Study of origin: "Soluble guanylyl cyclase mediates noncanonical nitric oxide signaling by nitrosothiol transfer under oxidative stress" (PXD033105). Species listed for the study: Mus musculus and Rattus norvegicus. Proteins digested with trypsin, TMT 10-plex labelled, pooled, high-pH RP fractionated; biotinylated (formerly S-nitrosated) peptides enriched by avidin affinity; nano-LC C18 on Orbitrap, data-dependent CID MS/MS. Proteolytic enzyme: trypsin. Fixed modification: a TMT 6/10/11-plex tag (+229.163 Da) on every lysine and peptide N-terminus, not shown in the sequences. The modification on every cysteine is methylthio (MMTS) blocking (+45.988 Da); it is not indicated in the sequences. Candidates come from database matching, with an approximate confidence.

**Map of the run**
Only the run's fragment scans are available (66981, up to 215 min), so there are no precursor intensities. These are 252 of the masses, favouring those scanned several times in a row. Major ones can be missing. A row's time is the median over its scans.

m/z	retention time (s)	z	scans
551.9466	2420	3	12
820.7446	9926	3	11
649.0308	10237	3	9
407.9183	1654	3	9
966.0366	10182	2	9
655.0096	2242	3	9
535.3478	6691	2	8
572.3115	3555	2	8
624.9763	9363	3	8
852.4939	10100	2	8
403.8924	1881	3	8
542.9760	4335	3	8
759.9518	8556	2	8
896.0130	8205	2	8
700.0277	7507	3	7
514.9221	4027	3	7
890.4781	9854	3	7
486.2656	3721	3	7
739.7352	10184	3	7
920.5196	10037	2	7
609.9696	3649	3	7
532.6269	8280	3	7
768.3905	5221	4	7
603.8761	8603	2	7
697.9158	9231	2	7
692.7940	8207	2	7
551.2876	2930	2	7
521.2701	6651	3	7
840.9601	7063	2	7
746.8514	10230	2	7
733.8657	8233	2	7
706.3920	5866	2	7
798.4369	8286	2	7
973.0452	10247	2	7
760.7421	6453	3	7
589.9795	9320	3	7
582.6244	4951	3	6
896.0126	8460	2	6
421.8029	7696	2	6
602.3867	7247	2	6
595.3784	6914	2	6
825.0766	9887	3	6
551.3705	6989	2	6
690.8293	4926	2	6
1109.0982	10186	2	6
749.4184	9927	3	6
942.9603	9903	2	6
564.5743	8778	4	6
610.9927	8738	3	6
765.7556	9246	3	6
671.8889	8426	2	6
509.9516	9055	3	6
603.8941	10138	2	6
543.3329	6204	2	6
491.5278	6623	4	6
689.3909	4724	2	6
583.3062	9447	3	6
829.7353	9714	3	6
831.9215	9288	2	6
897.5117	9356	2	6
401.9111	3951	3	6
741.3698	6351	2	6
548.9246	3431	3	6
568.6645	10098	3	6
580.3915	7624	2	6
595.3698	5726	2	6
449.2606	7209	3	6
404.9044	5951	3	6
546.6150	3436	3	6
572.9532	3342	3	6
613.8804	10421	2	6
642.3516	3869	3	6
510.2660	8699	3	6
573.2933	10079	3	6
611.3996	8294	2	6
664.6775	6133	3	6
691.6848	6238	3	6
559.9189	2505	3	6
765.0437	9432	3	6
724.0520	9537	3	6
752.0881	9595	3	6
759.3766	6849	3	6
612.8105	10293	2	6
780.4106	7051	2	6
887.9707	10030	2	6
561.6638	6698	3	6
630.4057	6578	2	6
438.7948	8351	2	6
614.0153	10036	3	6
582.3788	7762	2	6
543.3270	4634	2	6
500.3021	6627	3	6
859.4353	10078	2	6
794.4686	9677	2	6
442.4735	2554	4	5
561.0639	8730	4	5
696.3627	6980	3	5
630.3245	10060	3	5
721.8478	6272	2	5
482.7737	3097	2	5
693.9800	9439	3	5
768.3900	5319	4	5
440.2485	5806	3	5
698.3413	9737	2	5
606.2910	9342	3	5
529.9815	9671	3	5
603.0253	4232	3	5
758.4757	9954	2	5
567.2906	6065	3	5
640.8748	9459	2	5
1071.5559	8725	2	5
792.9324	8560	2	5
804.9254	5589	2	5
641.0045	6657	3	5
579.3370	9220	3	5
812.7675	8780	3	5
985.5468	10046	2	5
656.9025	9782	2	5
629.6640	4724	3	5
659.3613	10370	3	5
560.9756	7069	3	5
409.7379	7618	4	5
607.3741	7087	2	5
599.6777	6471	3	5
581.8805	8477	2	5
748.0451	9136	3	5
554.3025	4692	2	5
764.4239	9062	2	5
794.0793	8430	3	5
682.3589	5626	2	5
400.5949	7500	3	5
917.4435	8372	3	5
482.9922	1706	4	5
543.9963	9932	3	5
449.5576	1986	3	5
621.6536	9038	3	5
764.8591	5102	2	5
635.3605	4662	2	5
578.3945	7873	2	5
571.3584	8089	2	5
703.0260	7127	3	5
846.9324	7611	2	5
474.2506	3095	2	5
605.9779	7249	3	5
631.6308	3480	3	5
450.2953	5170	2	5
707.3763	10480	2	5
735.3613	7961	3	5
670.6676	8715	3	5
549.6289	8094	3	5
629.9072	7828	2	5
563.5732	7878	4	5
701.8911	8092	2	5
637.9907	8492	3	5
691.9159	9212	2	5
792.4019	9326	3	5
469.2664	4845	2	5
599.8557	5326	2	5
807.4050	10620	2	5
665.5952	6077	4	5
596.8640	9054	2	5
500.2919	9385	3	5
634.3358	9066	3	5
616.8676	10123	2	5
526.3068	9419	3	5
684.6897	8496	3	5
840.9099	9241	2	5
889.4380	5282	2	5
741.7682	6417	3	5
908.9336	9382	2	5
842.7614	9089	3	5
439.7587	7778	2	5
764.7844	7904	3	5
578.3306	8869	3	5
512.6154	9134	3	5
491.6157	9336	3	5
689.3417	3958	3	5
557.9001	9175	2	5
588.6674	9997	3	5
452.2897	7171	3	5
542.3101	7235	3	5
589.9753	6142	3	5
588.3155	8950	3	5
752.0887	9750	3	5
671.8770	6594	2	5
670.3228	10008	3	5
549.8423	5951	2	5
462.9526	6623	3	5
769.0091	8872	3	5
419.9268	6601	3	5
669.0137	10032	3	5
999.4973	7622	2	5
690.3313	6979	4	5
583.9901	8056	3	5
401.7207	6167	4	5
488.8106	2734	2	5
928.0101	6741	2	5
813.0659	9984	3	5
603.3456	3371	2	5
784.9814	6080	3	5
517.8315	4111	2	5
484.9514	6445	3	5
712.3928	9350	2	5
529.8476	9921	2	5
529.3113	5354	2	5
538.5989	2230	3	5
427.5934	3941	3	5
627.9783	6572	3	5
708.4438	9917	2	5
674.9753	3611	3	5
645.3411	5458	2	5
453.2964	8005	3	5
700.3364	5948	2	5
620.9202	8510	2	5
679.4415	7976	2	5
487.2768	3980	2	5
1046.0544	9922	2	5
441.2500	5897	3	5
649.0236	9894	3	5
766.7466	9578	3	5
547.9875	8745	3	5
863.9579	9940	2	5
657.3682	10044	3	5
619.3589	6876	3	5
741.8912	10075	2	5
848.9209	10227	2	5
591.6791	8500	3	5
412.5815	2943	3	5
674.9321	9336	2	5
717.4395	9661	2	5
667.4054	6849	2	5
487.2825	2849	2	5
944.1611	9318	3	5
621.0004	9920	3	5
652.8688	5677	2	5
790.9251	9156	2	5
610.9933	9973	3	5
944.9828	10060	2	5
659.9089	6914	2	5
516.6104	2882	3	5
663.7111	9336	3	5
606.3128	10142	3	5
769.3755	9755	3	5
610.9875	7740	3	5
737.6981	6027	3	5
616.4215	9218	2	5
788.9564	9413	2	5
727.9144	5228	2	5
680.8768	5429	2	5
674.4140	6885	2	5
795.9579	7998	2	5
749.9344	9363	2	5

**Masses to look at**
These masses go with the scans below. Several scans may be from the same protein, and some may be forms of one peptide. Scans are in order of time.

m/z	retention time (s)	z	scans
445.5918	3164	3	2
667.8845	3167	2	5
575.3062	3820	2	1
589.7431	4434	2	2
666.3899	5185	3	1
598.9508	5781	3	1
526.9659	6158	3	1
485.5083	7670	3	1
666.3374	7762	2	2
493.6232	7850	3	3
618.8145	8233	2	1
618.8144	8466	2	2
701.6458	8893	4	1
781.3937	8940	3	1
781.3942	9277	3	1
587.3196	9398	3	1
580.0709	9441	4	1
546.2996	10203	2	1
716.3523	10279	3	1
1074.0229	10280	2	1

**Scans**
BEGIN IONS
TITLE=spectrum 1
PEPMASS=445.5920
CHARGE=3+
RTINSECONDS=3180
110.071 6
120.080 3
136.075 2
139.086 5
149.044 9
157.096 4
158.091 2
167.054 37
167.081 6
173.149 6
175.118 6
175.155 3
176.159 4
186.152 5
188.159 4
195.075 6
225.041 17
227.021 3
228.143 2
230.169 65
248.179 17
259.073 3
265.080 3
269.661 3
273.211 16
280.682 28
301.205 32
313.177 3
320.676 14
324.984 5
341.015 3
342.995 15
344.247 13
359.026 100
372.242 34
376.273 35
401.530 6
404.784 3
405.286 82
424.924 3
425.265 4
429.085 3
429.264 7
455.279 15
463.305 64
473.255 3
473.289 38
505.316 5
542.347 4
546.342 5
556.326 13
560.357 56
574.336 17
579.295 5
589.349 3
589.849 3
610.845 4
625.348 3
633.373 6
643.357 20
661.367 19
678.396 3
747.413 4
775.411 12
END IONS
Proposed peptide: AATTSNPSK
Assignment confidence: near certain
Annotation:
cleaved tag	230.169
a(1)	273.211
y(3)++	280.682
b(1)	301.205
a(2)	344.247
b(2)	372.242
y(1)	376.273
b(3)-H2O	455.279
y(2)	463.305
b(3)	473.289
y(3)-H2O	542.347
a(4)	546.342
b(4)-H2O	556.326
y(3)	560.357
b(4)	574.336
a(5)	633.373
b(5)-H2O	643.357
b(5)	661.367
a(6)	747.413
b(6)	775.411

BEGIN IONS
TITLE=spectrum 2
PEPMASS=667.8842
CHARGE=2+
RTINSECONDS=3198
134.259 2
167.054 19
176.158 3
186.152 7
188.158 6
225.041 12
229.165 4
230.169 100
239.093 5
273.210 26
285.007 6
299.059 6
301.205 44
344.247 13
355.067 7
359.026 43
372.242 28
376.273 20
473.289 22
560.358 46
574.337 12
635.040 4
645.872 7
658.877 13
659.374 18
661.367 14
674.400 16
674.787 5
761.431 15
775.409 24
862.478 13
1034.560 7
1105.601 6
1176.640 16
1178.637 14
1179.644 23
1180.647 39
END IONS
The same neutral mass as scan 1, in a different charge state and at about the same time. The peaks in common include that scan's b(1), b(2), b(3), b(4), b(5), b(6), y(1) and y(3).
Proposed peptide: AATTSNPSK
Assignment confidence: near certain
Annotation:
cleaved tag	230.169
a(1)	273.210
b(1)	301.205
a(2)	344.247
b(2)	372.242
y(1)	376.273
b(3)	473.289
y(3)	560.358
b(4)	574.337
parent-H2O++	658.877
parent-NH3++	659.374
b(5)	661.367
y(4)	674.400
y(5)	761.431
b(6)	775.409
y(6)	862.478
y(8)	1034.560

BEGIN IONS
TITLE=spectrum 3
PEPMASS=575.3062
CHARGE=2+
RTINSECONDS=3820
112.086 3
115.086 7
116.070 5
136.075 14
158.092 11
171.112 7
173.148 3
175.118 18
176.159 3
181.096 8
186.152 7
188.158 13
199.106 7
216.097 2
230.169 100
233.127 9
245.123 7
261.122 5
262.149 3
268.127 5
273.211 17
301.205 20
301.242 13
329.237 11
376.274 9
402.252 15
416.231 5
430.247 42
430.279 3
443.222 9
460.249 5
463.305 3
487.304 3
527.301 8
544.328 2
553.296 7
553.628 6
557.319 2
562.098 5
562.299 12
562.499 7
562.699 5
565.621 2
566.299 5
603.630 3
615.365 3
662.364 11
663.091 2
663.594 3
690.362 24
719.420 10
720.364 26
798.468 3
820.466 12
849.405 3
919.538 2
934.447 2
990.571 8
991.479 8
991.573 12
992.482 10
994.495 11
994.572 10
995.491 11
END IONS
Proposed peptide: AEPYPTSR
Assignment confidence: near certain
Annotation:
immonium R-NH3	112.086
immonium Y	136.075
y(1)-NH3	158.092
y(1)	175.118
cleaved tag	230.169
y(2)-NH3	245.123
y(2)	262.149
a(1)	273.211
b(1)	301.205
a(2)	402.252
b(2)	430.247
y(4)-NH3	443.222
y(4)	460.249
b(3)	527.301
parent-H2O++	566.299
a(4)	662.364
b(4)	690.362
y(6)	720.364
y(7)	849.405
Likely also present: VTGGAASK [z=2] - y(1) 376.274, y(2) 463.305, b(3) 487.304, b(4) 544.328, b(5) 615.365, y(6) 719.420, y(7) 820.466

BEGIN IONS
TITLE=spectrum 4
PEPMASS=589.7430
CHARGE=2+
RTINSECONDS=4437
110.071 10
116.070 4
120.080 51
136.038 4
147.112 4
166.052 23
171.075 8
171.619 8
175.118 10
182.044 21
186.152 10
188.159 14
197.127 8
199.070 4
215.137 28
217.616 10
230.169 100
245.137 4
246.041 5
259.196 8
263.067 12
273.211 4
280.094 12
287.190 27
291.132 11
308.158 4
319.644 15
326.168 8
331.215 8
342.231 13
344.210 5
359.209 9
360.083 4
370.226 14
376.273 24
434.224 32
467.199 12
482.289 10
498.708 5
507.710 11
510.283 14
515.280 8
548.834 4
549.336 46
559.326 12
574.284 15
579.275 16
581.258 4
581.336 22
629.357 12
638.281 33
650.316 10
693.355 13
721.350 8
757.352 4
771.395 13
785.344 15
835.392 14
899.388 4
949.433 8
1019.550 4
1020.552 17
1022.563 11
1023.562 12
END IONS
Proposed peptide: no peptide assigned

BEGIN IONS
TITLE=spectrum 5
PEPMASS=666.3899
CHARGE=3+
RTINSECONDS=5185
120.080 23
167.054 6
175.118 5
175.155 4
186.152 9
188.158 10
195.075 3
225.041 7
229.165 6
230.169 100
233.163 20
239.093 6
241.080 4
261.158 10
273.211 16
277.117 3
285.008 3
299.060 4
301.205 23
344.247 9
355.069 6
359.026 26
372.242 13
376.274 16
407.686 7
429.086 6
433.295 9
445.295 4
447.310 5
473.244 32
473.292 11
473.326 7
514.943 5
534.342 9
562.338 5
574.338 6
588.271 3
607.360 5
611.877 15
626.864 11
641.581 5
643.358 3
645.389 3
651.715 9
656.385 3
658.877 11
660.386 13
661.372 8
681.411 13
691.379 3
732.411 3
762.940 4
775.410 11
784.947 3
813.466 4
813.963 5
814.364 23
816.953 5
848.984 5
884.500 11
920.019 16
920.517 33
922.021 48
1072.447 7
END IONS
Compared with scan 1, this peptide measures about 662.39 Da heavier. Shared peaks include scan 1's b(1), b(2), b(3), b(4), b(5), b(6) and y(1). Shifted by that mass, divided by the ion's charge: that scan's y(3)++ to 611.877 (y(7)++ here).
Proposed peptide: AATTSNPSKFSAK
Assignment confidence: near certain
Annotation:
immonium F	120.080
cleaved tag	230.169
a(1)	273.211
b(1)	301.205
a(2)	344.247
b(2)	372.242
y(1)	376.274
a(3)	445.295
y(2)	447.310
b(3)	473.292
y(3)	534.342
b(4)	574.338
y(7)++	611.877
b(5)-H2O	643.358
int NPSK	656.385
b(9)++	658.877
parent-H2O+++	660.386
b(5)	661.372
y(4)	681.411
b(10)++	732.411
y(10)++	762.940
b(6)	775.410
y(11)++	813.466
y(11)++ 13C	813.963
y(12)++	848.984

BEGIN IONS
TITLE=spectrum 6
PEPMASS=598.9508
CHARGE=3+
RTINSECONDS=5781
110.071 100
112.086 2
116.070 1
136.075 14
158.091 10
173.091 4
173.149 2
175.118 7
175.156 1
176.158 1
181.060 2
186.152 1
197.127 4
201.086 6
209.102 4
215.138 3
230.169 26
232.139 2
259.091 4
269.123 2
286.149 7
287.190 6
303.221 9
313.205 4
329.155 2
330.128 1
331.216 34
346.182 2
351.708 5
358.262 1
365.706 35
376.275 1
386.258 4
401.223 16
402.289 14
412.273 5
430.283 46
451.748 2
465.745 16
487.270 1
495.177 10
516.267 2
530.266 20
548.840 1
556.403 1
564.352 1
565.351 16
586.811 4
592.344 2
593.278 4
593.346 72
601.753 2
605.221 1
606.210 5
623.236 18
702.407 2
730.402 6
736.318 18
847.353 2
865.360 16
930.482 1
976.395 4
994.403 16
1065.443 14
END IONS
Proposed peptide: TVYHAEEIQCNGR
Assignment confidence: near certain
Annotation:
immonium H	110.071
immonium R-NH3	112.086
immonium Y	136.075
y(1)-NH3	158.091
int AE-CO	173.091
y(1)	175.118
int AE	201.086
int HA	209.102
cleaved tag	230.169
y(2)	232.139
int EE	259.091
a(1)	303.221
y(3)-NH3	329.155
int AEE	330.128
b(1)	331.216
y(3)	346.182
b(4)++	365.706
b(5)++	401.223
a(2)	402.289
b(2)-H2O	412.273
b(2)	430.283
b(6)++	465.745
y(4)	495.177
b(7)++	530.266
a(3)	565.351
b(8)++	586.811
parent-NH3+++	593.278
b(3)	593.346
y(10)++	601.753
y(5)-NH3	606.210
y(5)	623.236
a(4)	702.407
b(4)	730.402
y(6)	736.318
y(7)-H2O	847.353
y(7)	865.360
b(6)	930.482
y(8)-H2O	976.395
y(8)	994.403
y(9)	1065.443

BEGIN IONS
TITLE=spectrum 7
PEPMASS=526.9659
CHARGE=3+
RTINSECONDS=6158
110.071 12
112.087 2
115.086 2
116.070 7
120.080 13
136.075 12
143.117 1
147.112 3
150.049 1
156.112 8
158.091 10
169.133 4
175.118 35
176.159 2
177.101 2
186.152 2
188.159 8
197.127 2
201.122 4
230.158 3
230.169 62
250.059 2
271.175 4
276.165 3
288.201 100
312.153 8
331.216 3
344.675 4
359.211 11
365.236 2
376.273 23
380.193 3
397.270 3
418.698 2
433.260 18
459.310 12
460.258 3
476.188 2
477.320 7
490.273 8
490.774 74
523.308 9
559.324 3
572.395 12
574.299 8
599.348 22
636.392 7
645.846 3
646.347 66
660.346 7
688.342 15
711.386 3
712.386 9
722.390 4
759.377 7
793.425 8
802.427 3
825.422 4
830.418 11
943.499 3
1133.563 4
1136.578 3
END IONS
Proposed peptide: ETNNAAIIM[Oxidation]K
Assignment confidence: very likely
Annotation:
cleaved tag	230.169
a(1)	331.216
b(1)	359.211
y(1)	376.273
y(2)-CH4SO	459.310
b(2)	460.258
y(2)	523.308
y(3)-CH4SO	572.395
b(3)	574.299
y(3)	636.392
a(4)	660.346
b(4)	688.342
b(5)	759.377
a(6)	802.427
b(6)	830.418
b(7)	943.499

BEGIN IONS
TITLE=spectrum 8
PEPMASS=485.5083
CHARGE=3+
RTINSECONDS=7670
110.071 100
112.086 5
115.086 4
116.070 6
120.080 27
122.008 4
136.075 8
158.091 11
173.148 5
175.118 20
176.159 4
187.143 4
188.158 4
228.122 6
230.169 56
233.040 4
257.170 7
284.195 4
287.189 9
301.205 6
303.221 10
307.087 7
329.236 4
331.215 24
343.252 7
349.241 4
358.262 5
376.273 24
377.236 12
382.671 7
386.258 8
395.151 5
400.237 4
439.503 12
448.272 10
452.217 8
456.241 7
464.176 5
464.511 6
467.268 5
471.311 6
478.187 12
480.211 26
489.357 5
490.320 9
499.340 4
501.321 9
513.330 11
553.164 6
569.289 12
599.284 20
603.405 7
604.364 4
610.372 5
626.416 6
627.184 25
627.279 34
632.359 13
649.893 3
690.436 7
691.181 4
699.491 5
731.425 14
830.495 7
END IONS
Proposed peptide: TCFHCM[Oxidation]ACR
Assignment confidence: near certain
Annotation:
immonium H	110.071
immonium R-NH3	112.086
immonium F	120.080
y(1)-NH3	158.091
y(1)	175.118
cleaved tag	230.169
a(1)	303.221
y(2)-NH3	307.087
b(1)	331.215
b(4)++	382.671
y(3)	395.151
a(2)	452.217
parent-CH4SO+++	464.176
parent-CH4SO+++ 13C	464.511
y(4)-CH4SO	478.187
b(2)	480.211
a(3)	599.284
y(5)-CH4SO	627.184
b(3)	627.279
y(5)	691.181

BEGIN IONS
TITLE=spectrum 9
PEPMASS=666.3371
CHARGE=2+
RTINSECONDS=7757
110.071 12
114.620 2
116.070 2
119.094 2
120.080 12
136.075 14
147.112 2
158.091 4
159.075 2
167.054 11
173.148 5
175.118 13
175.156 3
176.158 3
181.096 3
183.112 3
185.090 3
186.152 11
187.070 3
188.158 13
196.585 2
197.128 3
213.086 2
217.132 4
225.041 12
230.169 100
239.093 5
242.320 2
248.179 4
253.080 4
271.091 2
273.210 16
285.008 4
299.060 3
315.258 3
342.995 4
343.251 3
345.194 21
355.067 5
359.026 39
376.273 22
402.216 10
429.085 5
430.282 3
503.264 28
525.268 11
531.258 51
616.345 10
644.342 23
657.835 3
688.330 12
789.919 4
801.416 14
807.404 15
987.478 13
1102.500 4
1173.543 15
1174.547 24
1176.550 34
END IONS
Proposed peptide: DGELYCK
Assignment confidence: likely
Other contenders: DGEIYCK (long shot)
These differ only by I and L, which have the same mass.
Annotation (best match):
immonium Y	136.075
cleaved tag	230.169
b(1)	345.194
y(1)	376.273
b(2)	402.216
a(3)	503.264
y(2)	525.268
b(3)	531.258
a(4)	616.345
b(4)	644.342
y(3)	688.330
y(4)	801.416
b(5)	807.404
y(6)	987.478

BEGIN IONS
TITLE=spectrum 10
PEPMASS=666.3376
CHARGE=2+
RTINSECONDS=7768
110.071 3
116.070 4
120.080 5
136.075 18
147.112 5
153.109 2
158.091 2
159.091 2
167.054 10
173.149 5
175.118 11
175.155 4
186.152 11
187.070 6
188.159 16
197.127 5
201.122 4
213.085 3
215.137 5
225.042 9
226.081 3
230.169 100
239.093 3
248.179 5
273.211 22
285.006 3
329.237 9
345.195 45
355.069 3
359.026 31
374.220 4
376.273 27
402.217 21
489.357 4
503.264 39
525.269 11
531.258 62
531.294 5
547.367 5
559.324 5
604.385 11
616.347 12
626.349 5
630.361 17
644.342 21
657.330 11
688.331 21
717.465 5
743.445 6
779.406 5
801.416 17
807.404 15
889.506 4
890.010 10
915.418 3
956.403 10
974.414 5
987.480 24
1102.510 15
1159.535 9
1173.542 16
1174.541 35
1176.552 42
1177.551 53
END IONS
Proposed peptide: DGELYCK
Assignment confidence: likely
Other contenders: DGEIYCK (long shot)
These differ only by I and L, which have the same mass.
Annotation (best match):
immonium Y	136.075
cleaved tag	230.169
b(1)	345.195
a(2)	374.220
y(1)	376.273
b(2)	402.217
a(3)	503.264
y(2)	525.269
b(3)	531.258
a(4)	616.347
b(4)	644.342
parent-H2O++	657.330
y(3)	688.331
a(5)	779.406
y(4)	801.416
b(5)	807.404
b(6)	956.403
y(6)	987.480

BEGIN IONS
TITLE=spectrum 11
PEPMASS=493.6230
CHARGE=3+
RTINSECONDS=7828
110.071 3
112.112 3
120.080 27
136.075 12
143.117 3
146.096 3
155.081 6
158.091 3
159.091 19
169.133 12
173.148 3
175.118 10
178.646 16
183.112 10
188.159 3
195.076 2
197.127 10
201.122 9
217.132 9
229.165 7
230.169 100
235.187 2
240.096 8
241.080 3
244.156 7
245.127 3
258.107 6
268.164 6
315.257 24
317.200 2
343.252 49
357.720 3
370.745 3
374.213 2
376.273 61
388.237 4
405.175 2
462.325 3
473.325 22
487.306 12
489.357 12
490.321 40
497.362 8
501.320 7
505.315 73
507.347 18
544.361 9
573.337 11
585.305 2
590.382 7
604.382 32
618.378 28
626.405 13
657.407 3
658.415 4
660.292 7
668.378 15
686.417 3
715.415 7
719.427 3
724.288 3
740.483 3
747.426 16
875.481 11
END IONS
Proposed peptide: IFQEQVEK
Assignment confidence: near certain
Annotation:
immonium F	120.080
cleaved tag	230.169
int QE-H2O	240.096
y(2)-H2O++	244.156
int QE	258.107
a(1)	315.257
b(1)	343.252
y(4)-H2O++	357.720
y(1)	376.273
int FQE	405.175
a(2)	462.325
y(2)-H2O	487.306
b(2)	490.321
y(2)	505.315
a(3)	590.382
y(3)	604.382
b(3)	618.378
y(4)-NH3	715.415
a(4)	719.427
b(4)	747.426
b(5)	875.481

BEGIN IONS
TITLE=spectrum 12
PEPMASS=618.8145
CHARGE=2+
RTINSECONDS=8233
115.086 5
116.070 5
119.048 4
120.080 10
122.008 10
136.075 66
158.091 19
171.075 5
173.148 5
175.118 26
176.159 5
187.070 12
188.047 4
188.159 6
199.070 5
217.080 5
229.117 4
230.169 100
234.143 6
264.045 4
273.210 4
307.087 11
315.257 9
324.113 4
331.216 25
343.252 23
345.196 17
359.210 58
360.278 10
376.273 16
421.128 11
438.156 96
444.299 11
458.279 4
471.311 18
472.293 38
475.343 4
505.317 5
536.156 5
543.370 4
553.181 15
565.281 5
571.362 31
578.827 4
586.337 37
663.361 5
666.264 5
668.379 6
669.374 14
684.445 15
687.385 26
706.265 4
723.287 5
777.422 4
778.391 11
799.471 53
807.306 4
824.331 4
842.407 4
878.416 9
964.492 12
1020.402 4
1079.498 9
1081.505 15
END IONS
Proposed peptide: ELVLDNCR
Assignment confidence: near certain
Annotation:
y(1)-NH3	158.091
y(1)	175.118
int LD	229.117
cleaved tag	230.169
int NC	264.045
y(2)-NH3	307.087
y(2)	324.113
a(1)	331.216
b(1)	359.210
y(3)-NH3	421.128
y(3)	438.156
a(2)	444.299
b(2)	472.293
y(4)-NH3	536.156
a(3)	543.370
y(4)	553.181
b(3)	571.362
y(5)	666.264
b(4)	684.445
b(5)	799.471
y(7)	878.416

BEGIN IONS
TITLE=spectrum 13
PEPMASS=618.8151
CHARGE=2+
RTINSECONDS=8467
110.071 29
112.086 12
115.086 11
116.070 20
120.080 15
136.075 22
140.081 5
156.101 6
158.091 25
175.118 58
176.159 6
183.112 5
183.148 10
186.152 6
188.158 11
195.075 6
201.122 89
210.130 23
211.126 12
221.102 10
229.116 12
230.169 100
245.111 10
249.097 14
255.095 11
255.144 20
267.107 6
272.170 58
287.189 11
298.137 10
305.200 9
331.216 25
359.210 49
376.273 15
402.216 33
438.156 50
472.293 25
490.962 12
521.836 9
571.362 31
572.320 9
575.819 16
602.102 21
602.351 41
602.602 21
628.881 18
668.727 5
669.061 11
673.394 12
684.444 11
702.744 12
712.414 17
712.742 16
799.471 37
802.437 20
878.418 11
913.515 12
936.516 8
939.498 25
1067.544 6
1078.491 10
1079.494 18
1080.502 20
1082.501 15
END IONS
The same precursor as scan 12, but 4 min later. Recurring here: that scan's b(1), b(2), b(3), b(4), b(5), y(1), y(3) and y(7).
Proposed peptide: ELVLDNCR
Assignment confidence: near certain
Annotation:
immonium R-NH3	112.086
y(1)-NH3	158.091
y(1)	175.118
cleaved tag	230.169
a(1)	331.216
b(1)	359.210
y(3)	438.156
b(2)	472.293
b(3)	571.362
b(4)	684.444
b(5)	799.471
y(7)	878.418
b(6)	913.515

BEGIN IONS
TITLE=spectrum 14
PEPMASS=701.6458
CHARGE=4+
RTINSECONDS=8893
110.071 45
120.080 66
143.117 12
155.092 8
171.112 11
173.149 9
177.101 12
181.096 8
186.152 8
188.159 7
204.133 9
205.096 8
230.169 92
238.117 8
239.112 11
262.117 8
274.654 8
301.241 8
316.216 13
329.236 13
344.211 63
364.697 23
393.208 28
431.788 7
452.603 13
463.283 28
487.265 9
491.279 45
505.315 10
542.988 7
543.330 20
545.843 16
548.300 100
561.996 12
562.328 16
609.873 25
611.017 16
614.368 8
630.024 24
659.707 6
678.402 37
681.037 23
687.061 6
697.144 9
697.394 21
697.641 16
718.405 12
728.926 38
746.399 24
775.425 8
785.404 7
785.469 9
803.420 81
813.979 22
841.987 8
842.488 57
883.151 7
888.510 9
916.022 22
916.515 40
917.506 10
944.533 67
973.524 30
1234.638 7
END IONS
Proposed peptide: NFGPTGIGFGGLTHQVEKKE
Assignment confidence: near certain
Annotation:
immonium H	110.071
immonium F	120.080
int GI-CO	143.117
int GI	171.112
int FG-CO	177.101
int FG	205.096
cleaved tag	230.169
int TH	239.112
int GFG	262.117
a(1)	316.216
b(1)	344.211
y(3)++	431.788
y(7)+++	452.603
a(2)	463.283
b(2)	491.279
y(2)	505.315
y(10)+++	542.988
y(5)++	545.843
b(3)	548.300
y(11)+++	561.996
y(11)+++ 13C	562.328
y(6)++	609.873
y(12)+++	611.017
y(13)+++	630.024
y(7)++	678.402
parent-H2O++++	697.144
parent-NH3++++	697.394
parent-NH3++++ 13C	697.641
a(5)	718.405
y(8)++	728.926
b(5)	746.399
a(6)	775.425
b(6)-H2O	785.404
y(9)++	785.469
b(6)	803.420
y(10)++	813.979
y(11)++	842.488
y(12)++	916.022
y(13)++	944.533
b(8)	973.524
b(11)	1234.638

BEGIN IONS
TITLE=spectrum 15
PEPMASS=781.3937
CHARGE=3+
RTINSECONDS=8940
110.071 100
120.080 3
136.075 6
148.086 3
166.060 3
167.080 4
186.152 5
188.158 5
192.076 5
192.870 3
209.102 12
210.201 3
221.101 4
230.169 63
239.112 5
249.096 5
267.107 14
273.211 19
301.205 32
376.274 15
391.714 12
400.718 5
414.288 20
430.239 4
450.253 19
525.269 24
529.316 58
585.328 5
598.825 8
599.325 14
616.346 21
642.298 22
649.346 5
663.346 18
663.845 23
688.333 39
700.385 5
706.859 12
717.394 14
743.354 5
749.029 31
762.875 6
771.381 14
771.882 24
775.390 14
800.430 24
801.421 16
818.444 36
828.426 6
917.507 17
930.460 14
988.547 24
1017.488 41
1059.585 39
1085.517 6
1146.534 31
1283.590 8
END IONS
Proposed peptide: ALDSTTVAAHESEIYCK
Assignment confidence: near certain
Annotation:
immonium H	110.071
immonium Y	136.075
int AH	209.102
cleaved tag	230.169
int HE-CO	239.112
int HE-H2O	249.096
int HE	267.107
a(1)	273.211
b(1)	301.205
y(1)	376.274
b(2)	414.288
y(2)	525.269
b(3)	529.316
b(10)++	598.825
b(4)	616.346
y(8)++	642.298
b(11)++	663.346
b(11)++ 13C	663.845
y(3)	688.333
b(12)++	706.859
b(5)	717.394
y(11)++	762.875
b(13)++	771.381
b(13)++ 13C	771.882
parent-H2O+++	775.390
b(6)-H2O	800.430
y(4)	801.421
b(6)	818.444
b(7)	917.507
y(5)	930.460
b(8)	988.547
y(6)	1017.488
b(9)	1059.585
y(7)	1146.534
y(8)	1283.590

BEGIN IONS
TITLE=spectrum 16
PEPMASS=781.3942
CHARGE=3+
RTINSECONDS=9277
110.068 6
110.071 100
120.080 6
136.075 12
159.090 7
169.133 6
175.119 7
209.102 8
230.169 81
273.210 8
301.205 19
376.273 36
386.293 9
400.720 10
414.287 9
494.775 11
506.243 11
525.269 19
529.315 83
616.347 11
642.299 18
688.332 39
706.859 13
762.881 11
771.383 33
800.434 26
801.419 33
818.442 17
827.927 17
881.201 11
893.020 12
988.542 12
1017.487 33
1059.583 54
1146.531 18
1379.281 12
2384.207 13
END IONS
The same precursor as scan 15, but 6 min later. Shared peaks include scan 15's b(13)++, y(1), y(2), y(3), y(4), y(6), y(7) and y(8)++.
Proposed peptide: ALDSTTVAAHESEIYCK
Assignment confidence: near certain
Annotation:
immonium H	110.071
immonium Y	136.075
int AH	209.102
cleaved tag	230.169
a(1)	273.210
b(1)	301.205
y(1)	376.273
a(2)	386.293
b(2)	414.287
y(2)	525.269
b(3)	529.315
b(4)	616.347
y(8)++	642.299
y(3)	688.332
b(12)++	706.859
b(13)++	771.383
b(6)-H2O	800.434
y(4)	801.419
b(6)	818.442
b(14)++	827.927
b(8)	988.542
y(6)	1017.487
b(9)	1059.583
y(7)	1146.531

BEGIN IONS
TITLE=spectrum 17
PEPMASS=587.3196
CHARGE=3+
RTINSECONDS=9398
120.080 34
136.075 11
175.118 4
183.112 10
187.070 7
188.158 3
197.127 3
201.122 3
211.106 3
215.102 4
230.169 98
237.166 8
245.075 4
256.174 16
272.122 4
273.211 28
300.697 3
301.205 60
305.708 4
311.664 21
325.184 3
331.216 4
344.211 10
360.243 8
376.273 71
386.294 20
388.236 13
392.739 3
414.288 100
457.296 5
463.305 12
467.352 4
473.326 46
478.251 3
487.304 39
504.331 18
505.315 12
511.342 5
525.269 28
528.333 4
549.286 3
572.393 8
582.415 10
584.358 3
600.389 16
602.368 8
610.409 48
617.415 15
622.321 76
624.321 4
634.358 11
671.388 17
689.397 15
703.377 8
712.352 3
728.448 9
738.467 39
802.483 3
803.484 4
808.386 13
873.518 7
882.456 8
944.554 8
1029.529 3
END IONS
Proposed peptide: AIPVQVDGEPCK
Assignment confidence: near certain
Annotation:
int GE	187.070
int PV	197.127
int VD	215.102
cleaved tag	230.169
int VDG	272.122
a(1)	273.211
b(1)	301.205
y(3)++	311.664
int PVQ	325.184
y(1)	376.273
a(2)	386.294
b(2)	414.288
b(3)	511.342
y(2)	525.269
a(4)	582.415
b(4)	610.409
y(3)	622.321
b(5)	738.467
y(5)	808.386

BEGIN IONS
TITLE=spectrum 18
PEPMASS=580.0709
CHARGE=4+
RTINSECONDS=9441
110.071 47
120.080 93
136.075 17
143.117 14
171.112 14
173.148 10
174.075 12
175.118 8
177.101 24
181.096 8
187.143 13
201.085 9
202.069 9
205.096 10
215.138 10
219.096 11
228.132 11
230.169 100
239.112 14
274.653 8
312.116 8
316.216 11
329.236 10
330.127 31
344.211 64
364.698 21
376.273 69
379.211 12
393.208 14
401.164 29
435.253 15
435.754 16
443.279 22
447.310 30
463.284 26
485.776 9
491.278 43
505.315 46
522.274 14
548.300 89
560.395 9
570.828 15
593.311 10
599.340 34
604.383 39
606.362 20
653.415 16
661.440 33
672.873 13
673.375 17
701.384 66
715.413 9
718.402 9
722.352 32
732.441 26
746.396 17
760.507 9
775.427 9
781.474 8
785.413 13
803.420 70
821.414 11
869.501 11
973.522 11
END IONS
Relative to scan 14, this peptide measures about 486.30 Da lighter. Shared peaks include that scan's b(1), b(2), b(3), b(5), b(6) and b(8). Shifted by that mass, divided by the ion's charge: that scan's y(7)++ to 435.253 (y(5)++ here), y(8)++ to 485.776 (y(6)++ here), y(10)++ to 570.828 (y(8)++ here), y(11)++ to 599.340 (y(9)++ here), y(12)++ to 672.873 (y(10)++ here).
Proposed peptide: NFGPTGIGFGGLTHQVEK
Assignment confidence: near certain
Annotation:
immonium H	110.071
immonium F	120.080
int GI-CO	143.117
int GI	171.112
int FG-CO	177.101
int LT-CO	187.143
int FG	205.096
int LT	215.138
int QV	228.132
cleaved tag	230.169
int TH	239.112
a(1)	316.216
b(1)	344.211
y(1)	376.273
y(5)++	435.253
y(5)++ 13C	435.754
a(2)	463.284
y(6)++	485.776
b(2)	491.278
y(2)	505.315
b(3)	548.300
y(8)++	570.828
y(9)++	599.340
y(3)	604.383
y(10)++	672.873
y(10)++ 13C	673.375
y(11)++	701.384
y(4)-NH3	715.413
a(5)	718.402
y(4)	732.441
b(5)	746.396
a(6)	775.427
b(6)-H2O	785.413
b(6)	803.420
y(5)	869.501
b(8)	973.522

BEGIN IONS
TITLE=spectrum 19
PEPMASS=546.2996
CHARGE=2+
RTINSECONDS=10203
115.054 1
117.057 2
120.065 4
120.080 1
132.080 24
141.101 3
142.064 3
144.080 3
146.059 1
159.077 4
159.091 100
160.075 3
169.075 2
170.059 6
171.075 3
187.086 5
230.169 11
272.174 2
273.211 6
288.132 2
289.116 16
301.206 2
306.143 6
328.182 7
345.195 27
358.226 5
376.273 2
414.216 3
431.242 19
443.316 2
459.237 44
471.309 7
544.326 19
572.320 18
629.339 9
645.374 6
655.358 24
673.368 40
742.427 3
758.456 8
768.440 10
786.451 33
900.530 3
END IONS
Proposed peptide: none found

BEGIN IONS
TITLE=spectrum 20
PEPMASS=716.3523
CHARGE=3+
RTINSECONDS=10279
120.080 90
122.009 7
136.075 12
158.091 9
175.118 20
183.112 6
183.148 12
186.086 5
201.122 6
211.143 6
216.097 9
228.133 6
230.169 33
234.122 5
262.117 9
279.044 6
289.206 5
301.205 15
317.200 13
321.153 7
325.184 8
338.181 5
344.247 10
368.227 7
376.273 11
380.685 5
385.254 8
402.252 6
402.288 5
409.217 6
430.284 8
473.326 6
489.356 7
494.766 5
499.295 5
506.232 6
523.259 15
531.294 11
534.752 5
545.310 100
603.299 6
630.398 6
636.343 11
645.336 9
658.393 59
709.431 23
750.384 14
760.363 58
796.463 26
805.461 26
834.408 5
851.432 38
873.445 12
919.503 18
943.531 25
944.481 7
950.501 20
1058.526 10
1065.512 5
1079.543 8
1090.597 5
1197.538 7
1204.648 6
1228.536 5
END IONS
Proposed peptide: SLDLFNCEVTNLNAYR
Assignment confidence: near certain
Annotation:
immonium F	120.080
immonium Y	136.075
y(1)-NH3	158.091
y(1)	175.118
int VT-H2O	183.112
int NA	186.086
int VT	201.122
int TN	216.097
int NL	228.133
cleaved tag	230.169
int FN-CO	234.122
int FN	262.117
int CE	279.044
a(1)	289.206
b(1)	317.200
y(2)-NH3	321.153
y(2)	338.181
a(2)	402.288
y(3)	409.217
b(2)	430.284
y(4)-NH3	506.232
y(4)	523.259
b(3)	545.310
a(4)	630.398
y(5)	636.343
b(4)	658.393
y(6)	750.384
b(5)	805.461
y(7)-NH3	834.408
y(7)	851.432
b(6)	919.503
y(8)	950.501
y(9)	1079.543
b(8)	1197.538
y(10)	1228.536

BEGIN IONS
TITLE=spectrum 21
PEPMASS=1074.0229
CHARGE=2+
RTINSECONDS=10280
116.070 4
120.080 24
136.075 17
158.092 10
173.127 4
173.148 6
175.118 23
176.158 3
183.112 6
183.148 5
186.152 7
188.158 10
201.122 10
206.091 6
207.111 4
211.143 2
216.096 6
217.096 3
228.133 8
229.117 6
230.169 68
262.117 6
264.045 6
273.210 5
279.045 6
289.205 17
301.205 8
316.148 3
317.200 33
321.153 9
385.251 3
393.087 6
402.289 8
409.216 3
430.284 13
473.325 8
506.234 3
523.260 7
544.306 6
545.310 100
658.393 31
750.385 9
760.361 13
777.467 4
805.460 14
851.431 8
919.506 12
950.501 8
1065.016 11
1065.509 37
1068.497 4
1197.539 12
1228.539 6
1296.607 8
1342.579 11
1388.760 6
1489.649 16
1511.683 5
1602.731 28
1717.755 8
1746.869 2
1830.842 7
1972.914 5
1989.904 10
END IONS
The same neutral mass as scan 20, in a different charge state and at about the same time. Shared peaks include scan 20's b(8), y(1), y(3), y(4), y(6), y(7), y(8) and y(10).
Proposed peptide: SLDLFNCEVTNLNAYR
Assignment confidence: near certain
Annotation:
immonium F	120.080
immonium Y	136.075
y(1)-NH3	158.092
int VT-CO	173.127
y(1)	175.118
int VT-H2O	183.112
int VT	201.122
int TN	216.096
int NL	228.133
int LD	229.117
cleaved tag	230.169
int FN	262.117
int NC	264.045
int CE	279.045
a(1)	289.205
b(1)	317.200
y(2)-NH3	321.153
int NCE	393.087
a(2)	402.289
y(3)	409.216
b(2)	430.284
y(4)-NH3	506.234
y(4)	523.260
b(3)	545.310
b(4)	658.393
y(6)	750.385
a(5)	777.467
b(5)	805.460
y(7)	851.431
b(6)	919.506
y(8)	950.501
parent-H2O++	1065.016
parent-NH3++	1065.509
b(7)	1068.497
b(8)	1197.539
y(10)	1228.539
b(9)	1296.607
y(11)	1342.579
y(12)	1489.649
y(13)	1602.731
y(14)	1717.755
y(15)	1830.842
b(15)	1972.914

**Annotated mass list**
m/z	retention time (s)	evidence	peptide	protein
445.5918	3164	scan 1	AATTSNPSK	Csrp3
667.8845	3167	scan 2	AATTSNPSK	Csrp3
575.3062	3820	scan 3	AEPYPTSR	Nr2f2 (or a close relative)
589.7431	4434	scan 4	no label	-
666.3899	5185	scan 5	AATTSNPSKFSAK	Csrp3
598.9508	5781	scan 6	TVYHAEEIQCNGR	Csrp3
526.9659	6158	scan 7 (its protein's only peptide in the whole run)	ETNNAAIIM[Oxidation]K	Gmfg (rests on one peptide)
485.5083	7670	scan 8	TCFHCM[Oxidation]ACR	Csrp3
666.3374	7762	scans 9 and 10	DGELYCK (I or L uncertain)	Csrp3 (or a close relative)
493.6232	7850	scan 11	IFQEQVEK	Nr2f2 (or a close relative)
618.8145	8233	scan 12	ELVLDNCR	Anp32a
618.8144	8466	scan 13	ELVLDNCR	Anp32a
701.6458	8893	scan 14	NFGPTGIGFGGLTHQVEKKE	Csrp3
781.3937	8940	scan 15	ALDSTTVAAHESEIYCK	Csrp3
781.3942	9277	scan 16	ALDSTTVAAHESEIYCK	Csrp3
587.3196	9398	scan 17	AIPVQVDGEPCK	Dgkz
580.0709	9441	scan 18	NFGPTGIGFGGLTHQVEK	Csrp3
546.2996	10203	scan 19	no label	-
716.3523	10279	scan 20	SLDLFNCEVTNLNAYR	Anp32a
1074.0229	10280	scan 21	SLDLFNCEVTNLNAYR	Anp32a

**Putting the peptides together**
- Scans 1, 2, 5, 6, 8, 9, 10, 14, 15, 16 and 18: 8 peptides of Cysteine and glycine-rich protein 3 (Csrp3, P50463, Rattus norvegicus). These scans cover residues 16-28, 33-41, 43-59, 101-113, 163-169 and 175-194 of its 194 residues. 1 of the peptides could also come from a close relative.
- Scans 3 and 11: 2 peptides of COUP transcription factor 2 (Nr2f2, O09018, Rattus norvegicus). These scans cover residues 188-195 and 294-301 of its 414 residues. Each could also come from a close relative.
- Scans 12, 13, 20 and 21: 2 peptides of Acidic leucine-rich nuclear phosphoprotein 32 family member A (Anp32a, P49911, Rattus norvegicus). These scans cover residues 21-28 and 117-132 of its 247 residues.